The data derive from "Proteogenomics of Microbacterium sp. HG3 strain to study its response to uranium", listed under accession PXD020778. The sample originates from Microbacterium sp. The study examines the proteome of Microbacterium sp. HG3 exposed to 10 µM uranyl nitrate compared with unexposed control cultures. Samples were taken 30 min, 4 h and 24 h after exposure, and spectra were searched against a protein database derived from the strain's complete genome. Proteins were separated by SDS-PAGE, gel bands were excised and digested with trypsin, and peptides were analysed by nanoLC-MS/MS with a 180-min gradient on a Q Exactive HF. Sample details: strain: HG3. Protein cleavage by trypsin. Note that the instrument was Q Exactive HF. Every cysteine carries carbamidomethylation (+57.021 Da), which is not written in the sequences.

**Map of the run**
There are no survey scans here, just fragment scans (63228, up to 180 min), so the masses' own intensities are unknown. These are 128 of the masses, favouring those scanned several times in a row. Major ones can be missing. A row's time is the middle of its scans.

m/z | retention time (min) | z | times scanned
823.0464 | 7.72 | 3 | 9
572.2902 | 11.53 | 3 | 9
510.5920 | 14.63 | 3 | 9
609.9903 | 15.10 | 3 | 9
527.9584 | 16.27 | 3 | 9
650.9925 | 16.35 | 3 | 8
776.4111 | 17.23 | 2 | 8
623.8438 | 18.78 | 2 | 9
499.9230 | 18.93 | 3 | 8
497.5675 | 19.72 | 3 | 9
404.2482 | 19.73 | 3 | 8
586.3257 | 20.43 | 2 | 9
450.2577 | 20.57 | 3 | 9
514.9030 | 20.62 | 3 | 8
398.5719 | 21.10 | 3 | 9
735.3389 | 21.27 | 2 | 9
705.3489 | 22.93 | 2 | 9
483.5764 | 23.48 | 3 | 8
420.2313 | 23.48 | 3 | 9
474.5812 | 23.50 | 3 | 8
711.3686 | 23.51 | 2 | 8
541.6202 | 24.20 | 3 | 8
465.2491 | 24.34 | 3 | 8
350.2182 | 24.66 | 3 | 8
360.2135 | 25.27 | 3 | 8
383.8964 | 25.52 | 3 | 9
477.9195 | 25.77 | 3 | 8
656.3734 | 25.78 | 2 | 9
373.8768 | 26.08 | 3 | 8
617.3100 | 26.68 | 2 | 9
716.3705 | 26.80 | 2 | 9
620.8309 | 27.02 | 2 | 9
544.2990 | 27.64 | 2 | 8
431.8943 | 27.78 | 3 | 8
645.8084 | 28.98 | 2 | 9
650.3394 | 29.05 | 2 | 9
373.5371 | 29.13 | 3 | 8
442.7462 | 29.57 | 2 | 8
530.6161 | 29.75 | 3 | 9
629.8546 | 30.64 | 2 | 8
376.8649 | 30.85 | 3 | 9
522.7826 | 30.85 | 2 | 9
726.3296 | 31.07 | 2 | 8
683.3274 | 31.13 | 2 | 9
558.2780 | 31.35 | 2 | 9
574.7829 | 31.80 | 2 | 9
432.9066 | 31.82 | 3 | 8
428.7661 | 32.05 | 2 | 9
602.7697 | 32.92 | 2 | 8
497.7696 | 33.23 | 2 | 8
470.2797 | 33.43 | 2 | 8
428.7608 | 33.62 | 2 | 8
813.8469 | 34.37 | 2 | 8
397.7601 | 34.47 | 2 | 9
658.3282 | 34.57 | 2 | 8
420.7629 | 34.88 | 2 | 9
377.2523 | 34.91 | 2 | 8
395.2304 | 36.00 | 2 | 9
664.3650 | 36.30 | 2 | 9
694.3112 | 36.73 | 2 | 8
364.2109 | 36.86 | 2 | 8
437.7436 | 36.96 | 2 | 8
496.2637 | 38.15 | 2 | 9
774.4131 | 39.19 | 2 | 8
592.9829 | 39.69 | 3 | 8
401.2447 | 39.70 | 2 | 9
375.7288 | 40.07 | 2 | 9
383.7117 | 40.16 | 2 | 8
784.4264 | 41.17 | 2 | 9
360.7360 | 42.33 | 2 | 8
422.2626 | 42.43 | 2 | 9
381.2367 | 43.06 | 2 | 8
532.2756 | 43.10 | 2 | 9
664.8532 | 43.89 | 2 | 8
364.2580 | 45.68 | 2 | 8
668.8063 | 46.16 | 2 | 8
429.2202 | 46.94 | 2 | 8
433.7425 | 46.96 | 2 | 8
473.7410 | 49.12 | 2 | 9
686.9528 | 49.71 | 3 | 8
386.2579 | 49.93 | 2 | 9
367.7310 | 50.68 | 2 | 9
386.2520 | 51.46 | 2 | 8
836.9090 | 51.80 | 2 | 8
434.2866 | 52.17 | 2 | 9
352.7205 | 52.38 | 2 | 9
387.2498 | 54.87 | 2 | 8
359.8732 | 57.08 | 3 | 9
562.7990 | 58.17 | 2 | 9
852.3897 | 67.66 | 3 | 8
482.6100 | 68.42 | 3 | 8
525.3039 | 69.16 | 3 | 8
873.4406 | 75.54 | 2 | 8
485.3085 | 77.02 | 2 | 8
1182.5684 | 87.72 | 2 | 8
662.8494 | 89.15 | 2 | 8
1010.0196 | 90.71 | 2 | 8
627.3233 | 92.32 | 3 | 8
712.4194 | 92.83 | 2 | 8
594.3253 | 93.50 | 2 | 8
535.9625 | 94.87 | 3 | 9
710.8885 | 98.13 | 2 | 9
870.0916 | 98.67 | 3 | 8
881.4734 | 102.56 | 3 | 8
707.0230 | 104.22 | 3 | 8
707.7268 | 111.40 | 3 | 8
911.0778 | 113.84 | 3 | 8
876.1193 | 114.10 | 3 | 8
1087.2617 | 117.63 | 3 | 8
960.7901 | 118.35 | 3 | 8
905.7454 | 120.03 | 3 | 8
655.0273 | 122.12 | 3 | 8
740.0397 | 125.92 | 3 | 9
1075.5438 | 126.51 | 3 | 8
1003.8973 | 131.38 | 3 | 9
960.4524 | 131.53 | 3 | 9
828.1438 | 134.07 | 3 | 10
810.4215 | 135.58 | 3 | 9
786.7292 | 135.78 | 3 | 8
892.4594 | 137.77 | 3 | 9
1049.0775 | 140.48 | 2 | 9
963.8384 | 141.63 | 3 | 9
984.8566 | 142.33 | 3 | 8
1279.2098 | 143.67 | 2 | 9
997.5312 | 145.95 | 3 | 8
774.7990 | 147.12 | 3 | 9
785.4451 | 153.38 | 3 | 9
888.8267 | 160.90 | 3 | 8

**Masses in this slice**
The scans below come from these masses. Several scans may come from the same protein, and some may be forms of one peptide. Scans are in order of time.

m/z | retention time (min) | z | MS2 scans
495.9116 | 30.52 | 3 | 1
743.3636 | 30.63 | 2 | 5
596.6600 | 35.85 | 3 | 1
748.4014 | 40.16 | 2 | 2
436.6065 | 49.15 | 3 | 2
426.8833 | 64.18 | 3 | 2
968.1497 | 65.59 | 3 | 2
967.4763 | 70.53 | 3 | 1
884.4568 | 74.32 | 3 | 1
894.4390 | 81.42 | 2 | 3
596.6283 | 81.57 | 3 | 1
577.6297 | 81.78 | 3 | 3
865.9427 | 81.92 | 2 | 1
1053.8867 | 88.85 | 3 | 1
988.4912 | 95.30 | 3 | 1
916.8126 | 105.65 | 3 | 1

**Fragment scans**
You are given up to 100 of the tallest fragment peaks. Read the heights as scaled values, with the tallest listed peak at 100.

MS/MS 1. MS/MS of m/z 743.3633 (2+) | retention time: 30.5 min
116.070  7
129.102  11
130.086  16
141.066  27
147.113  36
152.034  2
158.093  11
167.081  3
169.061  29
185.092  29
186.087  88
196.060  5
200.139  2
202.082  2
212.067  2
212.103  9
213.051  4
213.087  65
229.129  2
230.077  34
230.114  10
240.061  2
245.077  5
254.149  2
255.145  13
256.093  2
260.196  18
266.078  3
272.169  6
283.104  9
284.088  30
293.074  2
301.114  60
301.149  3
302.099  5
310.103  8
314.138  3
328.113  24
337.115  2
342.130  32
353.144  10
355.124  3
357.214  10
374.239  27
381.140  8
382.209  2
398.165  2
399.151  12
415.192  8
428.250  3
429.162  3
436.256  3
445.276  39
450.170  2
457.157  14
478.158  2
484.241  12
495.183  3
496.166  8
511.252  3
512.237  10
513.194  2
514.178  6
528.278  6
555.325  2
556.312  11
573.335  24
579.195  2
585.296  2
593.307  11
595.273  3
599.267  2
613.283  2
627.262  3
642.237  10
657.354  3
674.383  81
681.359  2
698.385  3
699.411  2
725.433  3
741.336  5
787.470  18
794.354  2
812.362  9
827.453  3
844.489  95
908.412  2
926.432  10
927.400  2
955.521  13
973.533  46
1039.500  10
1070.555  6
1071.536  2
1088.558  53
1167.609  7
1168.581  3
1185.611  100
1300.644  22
Marked peaks:
y1 +K: 147.113
y2 +I: 260.196
y3 +N: 374.239
y4 +A: 445.276
y5 +Q: 573.335
y6 +T: 674.383
y7 +L: 787.470
y8 +G: 844.489
y9 +E: 973.533
y10 +D: 1088.558
y11 +P: 1185.611
y11²⁺: 593.307
y12 +D: 1300.644
b2 +AN: 186.087
b3 +D: 301.114
b4 +P: 398.165
b5 +D: 513.194
b6 +E: 642.237
y1-H2O: 129.102
y1-NH3: 130.086
y3-NH3: 357.214
y4-NH3: 428.250
y5-NH3: 556.312
y6-NH3: 657.354
y9-H2O: 955.521
y10-H2O: 1070.555
y10-NH3: 1071.536
y11-H2O: 1167.609
y11-NH3: 1168.581
b2-NH3: 169.061
b3-H2O: 283.104
b3-NH3: 284.088
b4-NH3: 381.140
b5-H2O: 495.183
b5-NH3: 496.166
a2: 158.093
internal-DP-CO: 185.092
internal-ND-CO: 202.082
internal-TQ-H2O: 212.103
internal-DP: 213.087
internal-ND: 230.077
internal-TQ: 230.114
internal-DE: 245.077
internal-TQA: 301.149
internal-DEG: 302.099
internal-DPD: 328.113
internal-PDE: 342.130
internal-PDEG: 399.151
internal-TQAN: 415.192
internal-DPDE: 457.157
internal-PDEGL: 512.237
internal-PDEGLT: 613.283
Possible identities:
1) ANDPDEGLTQANIK | very high
Source protein: a variant or close relative of RNA helicase (F6W70_05590, A0AAD3X5I7, Microbacterium maritypicum)

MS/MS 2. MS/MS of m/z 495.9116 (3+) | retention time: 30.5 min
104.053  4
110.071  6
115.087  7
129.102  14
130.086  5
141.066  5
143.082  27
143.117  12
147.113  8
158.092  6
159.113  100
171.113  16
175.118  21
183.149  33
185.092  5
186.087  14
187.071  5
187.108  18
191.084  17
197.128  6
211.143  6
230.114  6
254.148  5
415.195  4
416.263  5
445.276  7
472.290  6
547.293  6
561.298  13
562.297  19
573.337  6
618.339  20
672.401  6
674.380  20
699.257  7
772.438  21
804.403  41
The same neutral mass as scan 1, at another charge and at about the same time. Recurring here: scan 1's b2, y1, y4, y5 and y6.
Marked peaks:
y1 +K: 147.113
y4 +ANI: 445.276
y5 +Q: 573.337
y6 +T: 674.380
b2 +AN: 186.087
b7: 699.257
y1-H2O: 129.102
y1-NH3: 130.086
a2: 158.092
Possible identities:
1) ANDPDEGLTQANIK | high
Source protein: a variant or close relative of RNA helicase (F6W70_05590, A0AAD3X5I7, Microbacterium maritypicum)

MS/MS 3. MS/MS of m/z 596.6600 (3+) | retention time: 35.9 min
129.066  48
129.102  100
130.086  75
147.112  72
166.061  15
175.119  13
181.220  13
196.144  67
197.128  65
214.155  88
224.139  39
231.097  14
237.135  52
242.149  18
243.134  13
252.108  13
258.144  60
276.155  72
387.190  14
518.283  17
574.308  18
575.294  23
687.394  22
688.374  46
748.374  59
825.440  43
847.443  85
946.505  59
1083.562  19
Marked peaks:
y1 +K: 147.112
y2 +E: 276.155
y4 +LE: 518.283
y6 +TE: 748.374
y7 +V: 847.443
y8 +V: 946.505
y9 +H: 1083.562
b2 +QI: 242.149
y1-H2O: 129.102
y1-NH3: 130.086
y2-H2O: 258.144
y3-H2O: 387.190
b2-H2O: 224.139
b5-H2O: 574.308
b5-NH3: 575.294
b6-H2O: 687.394
b6-NH3: 688.374
b7-NH3: 825.440
a2: 214.155
internal-TE: 231.097
internal-VH: 237.135
internal-EL: 243.134
internal-HN: 252.108
Possible identities:
1) QIVHNIHVVTELEEK | very high
Source protein: 4-hydroxy-3-methylbut-2-enyl diphosphate reductase (ispH, A0AAJ5SHI0, Microbacterium maritypicum)

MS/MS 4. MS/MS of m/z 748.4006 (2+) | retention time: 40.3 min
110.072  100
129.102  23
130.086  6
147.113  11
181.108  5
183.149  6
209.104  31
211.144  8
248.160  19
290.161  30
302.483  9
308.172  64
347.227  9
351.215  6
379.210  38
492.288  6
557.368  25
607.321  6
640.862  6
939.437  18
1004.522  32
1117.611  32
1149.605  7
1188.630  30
Marked peaks:
y1 +K: 147.113
y2 +T: 248.160
y3 +V: 347.227
y5 +PL: 557.368
y9: 1004.522
y11 +AI: 1188.630
b3 +GLH: 308.172
b4 +A: 379.210
b5 +I: 492.288
b6 +D: 607.321
b9 +ATC: 939.437
y1-H2O: 129.102
y1-NH3: 130.086
b3-H2O: 290.161
a4: 351.215
internal-HA-CO: 181.108
internal-PL-CO: 183.149
internal-HA: 209.104
internal-PL: 211.144
Imm-H: 110.072
Possible identities:
1) GLHAIDATCPLVTK | very high
Source protein: 4-hydroxy-3-methylbut-2-enyl diphosphate reductase (ispH, A0AAJ5SHI0, Microbacterium maritypicum)

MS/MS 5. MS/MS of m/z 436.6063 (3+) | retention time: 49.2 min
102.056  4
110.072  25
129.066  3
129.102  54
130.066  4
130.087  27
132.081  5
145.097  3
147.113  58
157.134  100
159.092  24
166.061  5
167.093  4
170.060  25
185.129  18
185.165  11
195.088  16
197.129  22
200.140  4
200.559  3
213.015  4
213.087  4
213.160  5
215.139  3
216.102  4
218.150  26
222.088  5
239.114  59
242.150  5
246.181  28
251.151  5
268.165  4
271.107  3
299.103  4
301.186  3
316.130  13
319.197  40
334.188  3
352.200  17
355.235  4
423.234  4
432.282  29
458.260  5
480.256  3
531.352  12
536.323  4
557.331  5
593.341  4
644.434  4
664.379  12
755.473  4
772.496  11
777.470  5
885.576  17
Marked peaks:
y1 +K: 147.113
y2 +A: 218.150
y3 +T: 319.197
y4 +I: 432.282
y5 +V: 531.352
y6 +L: 644.434
y7 +Q: 772.496
y8 +L: 885.576
b2 +AL: 185.129
b4 +TH: 423.234
b5 +L: 536.323
b6 +Q: 664.379
b7 +L: 777.470
y1-H2O: 129.102
y1-NH3: 130.087
y2-H2O: 200.140
y3-H2O: 301.186
y7-NH3: 755.473
b3-H2O: 268.165
a2: 157.134
internal-LV-CO: 185.165
internal-LT-H2O: 197.129
internal-LV: 213.160
internal-LT: 215.139
internal-TH: 239.114
internal-LQ: 242.150
internal-HL: 251.151
internal-LTH-H2O: 334.188
internal-LTH: 352.200
internal-LQL: 355.235
internal-THLQ: 480.256
Imm-H: 110.072
Possible identities:
1) ALTHLQLVITAK | very high
Source protein: ATP-dependent DNA ligase (NMQ05_15125, A0ACD4B400, Microbacterium maritypicum)

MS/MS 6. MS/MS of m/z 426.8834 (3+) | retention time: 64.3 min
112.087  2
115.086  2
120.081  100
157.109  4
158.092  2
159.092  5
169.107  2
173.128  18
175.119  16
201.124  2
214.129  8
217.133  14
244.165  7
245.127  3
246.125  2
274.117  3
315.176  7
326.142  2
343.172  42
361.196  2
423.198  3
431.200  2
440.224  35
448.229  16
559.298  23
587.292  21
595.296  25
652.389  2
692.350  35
Marked peaks:
y1 +R: 175.119
y2 +W: 361.196
y3 +S: 448.229
y4 +F: 595.296
y5 +P: 692.350
b2 +RG: 214.129
b3 +E: 343.172
b4 +P: 440.224
b5 +F: 587.292
y1-H2O: 157.109
y1-NH3: 158.092
y3-NH3: 431.200
b3-NH3: 326.142
b4-NH3: 423.198
a3: 315.176
a5: 559.298
internal-PF-CO: 217.133
internal-PF: 245.127
internal-SW-CO: 246.125
internal-SW: 274.117
Imm-R-NH3: 112.087
Imm-F: 120.081
Imm-W: 159.092
Possible identities:
1) RGEPFPFSWR | very high
Source protein: ATP-dependent DNA ligase (NMQ05_15125, A0ACD4B400, Microbacterium maritypicum)

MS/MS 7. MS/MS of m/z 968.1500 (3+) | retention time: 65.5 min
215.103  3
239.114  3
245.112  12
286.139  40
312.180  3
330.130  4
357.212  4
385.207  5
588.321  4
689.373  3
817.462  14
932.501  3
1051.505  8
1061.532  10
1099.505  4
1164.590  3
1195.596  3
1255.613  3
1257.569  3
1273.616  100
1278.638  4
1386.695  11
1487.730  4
Marked peaks:
y2 +HR: 312.180
y4 +YL: 588.321
y5 +T: 689.373
y6 +K: 817.462
y7 +D: 932.501
y8 +E: 1061.532
y10 +PD: 1273.616
y11 +I: 1386.695
y12 +T: 1487.730
b3 +GID: 286.139
b4 +V: 385.207
b10: 1051.505
b11 +I: 1164.590
b12 +N: 1278.638
y10-H2O: 1255.613
a4: 357.212
internal-DV: 215.103
internal-TH: 239.114
internal-DVD: 330.130
Possible identities:
1) GIDVDDVTHVINHTIPDEDKTYLHR | very high
Source protein: RNA helicase (F6W70_05590, A0AAD3X5I7, Microbacterium maritypicum)

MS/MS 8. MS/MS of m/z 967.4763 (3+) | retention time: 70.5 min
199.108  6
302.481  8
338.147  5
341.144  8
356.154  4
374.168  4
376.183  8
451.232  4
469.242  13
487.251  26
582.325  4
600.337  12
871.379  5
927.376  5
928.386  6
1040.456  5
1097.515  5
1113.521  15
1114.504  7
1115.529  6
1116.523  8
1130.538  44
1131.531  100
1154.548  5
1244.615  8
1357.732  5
Marked peaks:
y3 +EFR: 451.232
b4: 374.168
b5 +L: 487.251
b12: 1244.615
b4-H2O: 356.154
b5-H2O: 469.242
b21-NH3²⁺: 1116.523
Possible identities:
1) ASQSLTLAKNDDYWGDAALLDTVEFR picked at isotope +1 | low

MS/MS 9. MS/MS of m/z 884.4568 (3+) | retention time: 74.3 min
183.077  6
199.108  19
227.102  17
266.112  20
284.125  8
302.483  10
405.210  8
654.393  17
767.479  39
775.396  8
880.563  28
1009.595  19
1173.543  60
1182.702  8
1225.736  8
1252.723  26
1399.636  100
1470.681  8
Marked peaks:
y3 +TER: 405.210
y6 +QEL: 775.396
y10: 1173.543
y12 +PE: 1399.636
y13 +A: 1470.681
b6: 654.393
b7 +L: 767.479
b8 +I: 880.563
b12: 1252.723
internal-PE-CO: 199.108
internal-PE: 227.102
internal-EPG-H2O: 266.112
internal-EPG: 284.125
Possible identities:
1) LREAIALIEATAPEPGEDQELTER | high

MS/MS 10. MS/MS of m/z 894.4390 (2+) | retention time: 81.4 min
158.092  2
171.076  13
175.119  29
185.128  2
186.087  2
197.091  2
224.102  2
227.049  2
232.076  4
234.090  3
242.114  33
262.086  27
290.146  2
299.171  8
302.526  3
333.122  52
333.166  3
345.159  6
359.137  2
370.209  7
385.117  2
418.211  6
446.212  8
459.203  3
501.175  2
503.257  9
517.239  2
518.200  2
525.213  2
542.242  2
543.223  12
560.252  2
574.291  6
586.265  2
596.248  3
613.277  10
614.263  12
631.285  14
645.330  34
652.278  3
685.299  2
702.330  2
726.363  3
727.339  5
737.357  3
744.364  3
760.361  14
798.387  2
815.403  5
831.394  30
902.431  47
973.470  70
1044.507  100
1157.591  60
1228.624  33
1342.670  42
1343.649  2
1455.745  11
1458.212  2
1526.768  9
Marked peaks:
y1 +R: 175.119
y2 +D: 290.146
y5 +GGV: 503.257
y6 +A: 574.291
y7 +A: 645.330
y8 +D: 760.361
y9 +A: 831.394
y10 +A: 902.431
y11 +A: 973.470
y12 +A: 1044.507
y13 +L: 1157.591
y14 +A: 1228.624
y15 +N: 1342.670
y16 +L: 1455.745
b2 +TC: 262.086
b3 +A: 333.122
b5 +LN: 560.252
b6 +A: 631.285
b7 +L: 744.364
b8 +A: 815.403
y1-NH3: 158.092
b5-H2O: 542.242
b5-NH3: 543.223
b6-H2O: 613.277
b6-NH3: 614.263
b7-H2O: 726.363
b7-NH3: 727.339
b8-NH3: 798.387
a2: 234.090
internal-AL: 185.128
internal-NA: 186.087
internal-CA: 232.076
internal-ALN: 299.171
internal-CAL: 345.159
internal-ALNA: 370.209
internal-CALN: 459.203
Possible identities:
1) TCALNALAAAADAAGGVDR | very high
Source protein: RidA family protein (PWF71_13050, A0AAJ5V9X6, Microbacterium maritypicum)

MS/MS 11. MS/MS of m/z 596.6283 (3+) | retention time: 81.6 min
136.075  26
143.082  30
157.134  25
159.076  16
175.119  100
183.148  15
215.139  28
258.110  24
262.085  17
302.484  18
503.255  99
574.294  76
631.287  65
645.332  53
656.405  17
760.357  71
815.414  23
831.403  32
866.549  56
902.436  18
The same neutral mass as scan 10, in a different charge state and at about the same time. Recurring here: that scan's b8, y1, y5, y6, y7, y8, y9 and y10.
Marked peaks:
y1 +R: 175.119
y5: 503.255
y6 +A: 574.294
y7 +A: 645.332
y8 +D: 760.357
y9 +A: 831.403
y10 +A: 902.436
b2 +TC: 262.085
b6: 631.287
b8 +LA: 815.414
internal-AA: 143.082
internal-AAD: 258.110
Possible identities:
1) TCALNALAAAADAAGGVDR | very high
Source protein: RidA family protein (PWF71_13050, A0AAJ5V9X6, Microbacterium maritypicum)

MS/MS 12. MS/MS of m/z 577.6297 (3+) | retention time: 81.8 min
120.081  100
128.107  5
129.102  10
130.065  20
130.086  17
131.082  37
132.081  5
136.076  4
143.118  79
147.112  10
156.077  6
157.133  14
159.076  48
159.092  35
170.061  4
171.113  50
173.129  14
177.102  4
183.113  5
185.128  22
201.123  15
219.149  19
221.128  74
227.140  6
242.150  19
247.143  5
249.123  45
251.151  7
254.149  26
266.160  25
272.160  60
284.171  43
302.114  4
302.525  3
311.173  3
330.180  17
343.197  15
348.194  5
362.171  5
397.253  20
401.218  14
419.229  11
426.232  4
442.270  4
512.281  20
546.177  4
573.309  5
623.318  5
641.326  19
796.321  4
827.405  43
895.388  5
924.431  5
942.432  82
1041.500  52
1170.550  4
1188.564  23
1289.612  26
Marked peaks:
y1 +K: 147.112
y2 +H: 284.171
y3 +L: 397.253
y4 +D: 512.281
y5 +E: 641.326
y6 +W: 827.405
y7 +D: 942.432
y8 +V: 1041.500
y9 +F: 1188.564
y10 +T: 1289.612
b2 +TG: 159.076
b3 +I: 272.160
b4 +A: 343.197
b5 +V: 442.270
y1-H2O: 129.102
y1-NH3: 130.086
y2-H2O: 266.160
y5-H2O: 623.318
y7-H2O: 924.431
y9-H2O: 1170.550
b3-H2O: 254.149
a2: 131.082
internal-GI-CO: 143.118
internal-IA-CO: 157.133
internal-GI: 171.113
internal-VT-CO: 173.129
internal-VT-H2O: 183.113
internal-IA: 185.128
internal-VT: 201.123
internal-FV-CO: 219.149
internal-TF-CO: 221.128
internal-GIA: 242.150
internal-FV: 247.143
internal-TF: 249.123
internal-LH: 251.151
internal-DW: 302.114
internal-VTF-H2O: 330.180
internal-VTF: 348.194
internal-FVD: 362.171
internal-AVTF: 419.229
Imm-F: 120.081
Imm-W: 159.092
Possible identities:
1) TGIAVTFVDWEDLHK | very high
Source protein: RNA helicase (F6W70_05590, A0AAD3X5I7, Microbacterium maritypicum)

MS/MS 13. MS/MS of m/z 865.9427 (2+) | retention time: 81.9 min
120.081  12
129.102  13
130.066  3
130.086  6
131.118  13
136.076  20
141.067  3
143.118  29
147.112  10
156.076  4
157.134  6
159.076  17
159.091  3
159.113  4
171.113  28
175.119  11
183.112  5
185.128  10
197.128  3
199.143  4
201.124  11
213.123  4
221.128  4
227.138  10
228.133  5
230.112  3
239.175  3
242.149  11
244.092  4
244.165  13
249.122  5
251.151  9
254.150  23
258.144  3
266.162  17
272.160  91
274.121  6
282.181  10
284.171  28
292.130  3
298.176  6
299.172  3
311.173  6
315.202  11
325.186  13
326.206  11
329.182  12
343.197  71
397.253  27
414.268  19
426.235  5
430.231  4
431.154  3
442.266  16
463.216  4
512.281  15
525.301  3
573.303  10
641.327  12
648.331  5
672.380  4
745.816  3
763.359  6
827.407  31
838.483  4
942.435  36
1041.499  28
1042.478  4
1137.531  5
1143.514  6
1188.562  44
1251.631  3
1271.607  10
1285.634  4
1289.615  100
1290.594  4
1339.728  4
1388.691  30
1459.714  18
Same neutral mass as scan 12, in a different charge state and at about the same time. Shared peaks include that scan's y3, y4, y5, y6, y7, y8, y9 and y10.
Marked peaks:
y1 +K: 147.112
y2 +H: 284.171
y3 +L: 397.253
y4 +D: 512.281
y5 +E: 641.327
y6 +W: 827.407
y7 +D: 942.435
y8 +V: 1041.499
y9 +F: 1188.562
y10 +T: 1289.615
y11 +V: 1388.691
y12 +A: 1459.714
b2 +TG: 159.076
b3 +I: 272.160
b4 +A: 343.197
b5 +V: 442.266
y1-H2O: 129.102
y1-NH3: 130.086
y2-H2O: 266.162
y10-H2O: 1271.607
b2-H2O: 141.067
b3-H2O: 254.150
b4-H2O: 325.186
b6-H2O: 525.301
a3: 244.165
a4: 315.202
a5: 414.268
internal-GI-CO: 143.118
internal-IA-CO: 157.134
internal-GI: 171.113
internal-VT-H2O: 183.112
internal-IA: 185.128
internal-VT: 201.124
internal-TF-CO: 221.128
internal-GIA: 242.149
internal-TF: 249.122
internal-LH: 251.151
internal-DWE: 431.154
internal-TFVD: 463.216
Imm-F: 120.081
Imm-W: 159.091
Possible identities:
1) TGIAVTFVDWEDLHK | very high
Source protein: RNA helicase (F6W70_05590, A0AAD3X5I7, Microbacterium maritypicum)

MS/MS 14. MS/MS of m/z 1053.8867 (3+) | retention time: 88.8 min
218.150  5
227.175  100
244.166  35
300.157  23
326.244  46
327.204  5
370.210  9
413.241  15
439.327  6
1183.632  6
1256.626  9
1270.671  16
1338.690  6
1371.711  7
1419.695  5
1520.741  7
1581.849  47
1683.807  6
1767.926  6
Marked peaks:
y2 +AK: 218.150
y11: 1256.626
y12 +Y: 1419.695
y13 +T: 1520.741
y14 +Y: 1683.807
b2 +II: 227.175
b3 +V: 326.244
b4 +I: 439.327
internal-VIN: 327.204
internal-PGSK: 370.210
Possible identities:
1) IIVINPGSKPNETIYTYSEQEMHALLAK | high

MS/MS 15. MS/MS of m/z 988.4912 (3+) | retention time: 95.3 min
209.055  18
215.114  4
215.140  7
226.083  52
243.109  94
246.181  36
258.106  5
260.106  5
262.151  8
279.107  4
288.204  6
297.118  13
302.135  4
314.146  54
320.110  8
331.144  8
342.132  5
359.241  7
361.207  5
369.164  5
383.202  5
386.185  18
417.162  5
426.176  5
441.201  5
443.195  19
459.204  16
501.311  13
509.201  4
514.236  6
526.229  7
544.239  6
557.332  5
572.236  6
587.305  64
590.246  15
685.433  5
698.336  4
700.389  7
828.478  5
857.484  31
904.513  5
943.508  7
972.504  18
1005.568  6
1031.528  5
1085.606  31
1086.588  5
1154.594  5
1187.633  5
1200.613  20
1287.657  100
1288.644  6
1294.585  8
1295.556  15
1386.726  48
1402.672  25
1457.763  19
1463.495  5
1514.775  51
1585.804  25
Marked peaks: nothing assigned
Possible identities: unknown
Seems to contain ions of: NQAETLAYSIDKLITENDDKLPEDVK [z=3] - b2 243.109, y2 246.181, b3 314.146, y3 361.207, b5 544.239, y5 587.305, y6 700.389, y7 828.478, y8 943.508, y12 1402.672

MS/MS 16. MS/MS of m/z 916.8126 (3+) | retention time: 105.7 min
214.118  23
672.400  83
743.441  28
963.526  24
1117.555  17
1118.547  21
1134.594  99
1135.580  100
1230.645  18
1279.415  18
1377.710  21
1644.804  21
Marked peaks:
y6: 672.400
y7 +A: 743.441
y9 +GY: 963.526
y11 +GN: 1134.594
b2 +VN: 214.118
y11-NH3: 1117.555
y12-NH3: 1230.645
Possible identities:
1) VNEPLAVADDDVFLLGNGYAPTVTVR picked at isotope +3 | low
2) VNEPLAVADDDVFLLGN(deam)GYAPTVTVR picked at isotope +2 | very low

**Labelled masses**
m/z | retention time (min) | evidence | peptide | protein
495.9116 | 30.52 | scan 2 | ANDPDEGLTQANIK | a variant or close relative of RNA helicase (A0AAD3X5I7)
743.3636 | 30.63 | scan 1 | ANDPDEGLTQANIK | a variant or close relative of RNA helicase (A0AAD3X5I7)
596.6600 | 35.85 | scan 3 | QIVHNIHVVTELEEK | ispH
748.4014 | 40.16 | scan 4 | GLHAIDATCPLVTK | ispH
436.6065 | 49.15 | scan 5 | ALTHLQLVITAK | ATP-dependent DNA ligase (A0ACD4B400)
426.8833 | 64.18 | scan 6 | RGEPFPFSWR | ATP-dependent DNA ligase (A0ACD4B400)
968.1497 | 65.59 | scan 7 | GIDVDDVTHVINHTIPDEDKTYLHR | RNA helicase (A0AAD3X5I7)
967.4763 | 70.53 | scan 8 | ASQSLTLAKNDDYWGDAALLDTVEFR picked at isotope +1 (uncertain) | -
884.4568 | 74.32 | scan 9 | LREAIALIEATAPEPGEDQELTER | -
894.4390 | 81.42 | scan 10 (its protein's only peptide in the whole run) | TCALNALAAAADAAGGVDR | RidA family protein (A0AAJ5V9X6) (rests on one peptide)
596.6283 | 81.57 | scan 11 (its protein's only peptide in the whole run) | TCALNALAAAADAAGGVDR | RidA family protein (A0AAJ5V9X6) (rests on one peptide)
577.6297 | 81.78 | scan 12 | TGIAVTFVDWEDLHK | RNA helicase (A0AAD3X5I7)
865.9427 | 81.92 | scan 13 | TGIAVTFVDWEDLHK | RNA helicase (A0AAD3X5I7)
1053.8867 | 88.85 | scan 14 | IIVINPGSKPNETIYTYSEQEMHALLAK | -
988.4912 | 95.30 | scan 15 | not assigned | -
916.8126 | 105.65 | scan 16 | VNEPLAVADDDVFLLGNGYAPTVTVR picked at isotope +3 (uncertain) | -

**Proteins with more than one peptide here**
- Scans 1, 2, 7, 12 and 13: 3 peptides of RNA helicase (F6W70_05590, A0AAD3X5I7, Microbacterium maritypicum) or of its close relatives.
- Scans 3 and 4: 2 peptides of 4-hydroxy-3-methylbut-2-enyl diphosphate reductase (ispH, A0AAJ5SHI0, Microbacterium maritypicum). These scans cover residues 69-83 and 119-132 of its 359 residues.
- Scans 5 and 6: 2 peptides of ATP-dependent DNA ligase (NMQ05_15125, A0ACD4B400, Microbacterium maritypicum). These scans cover residues 18-29 and 32-41 of its 115 residues.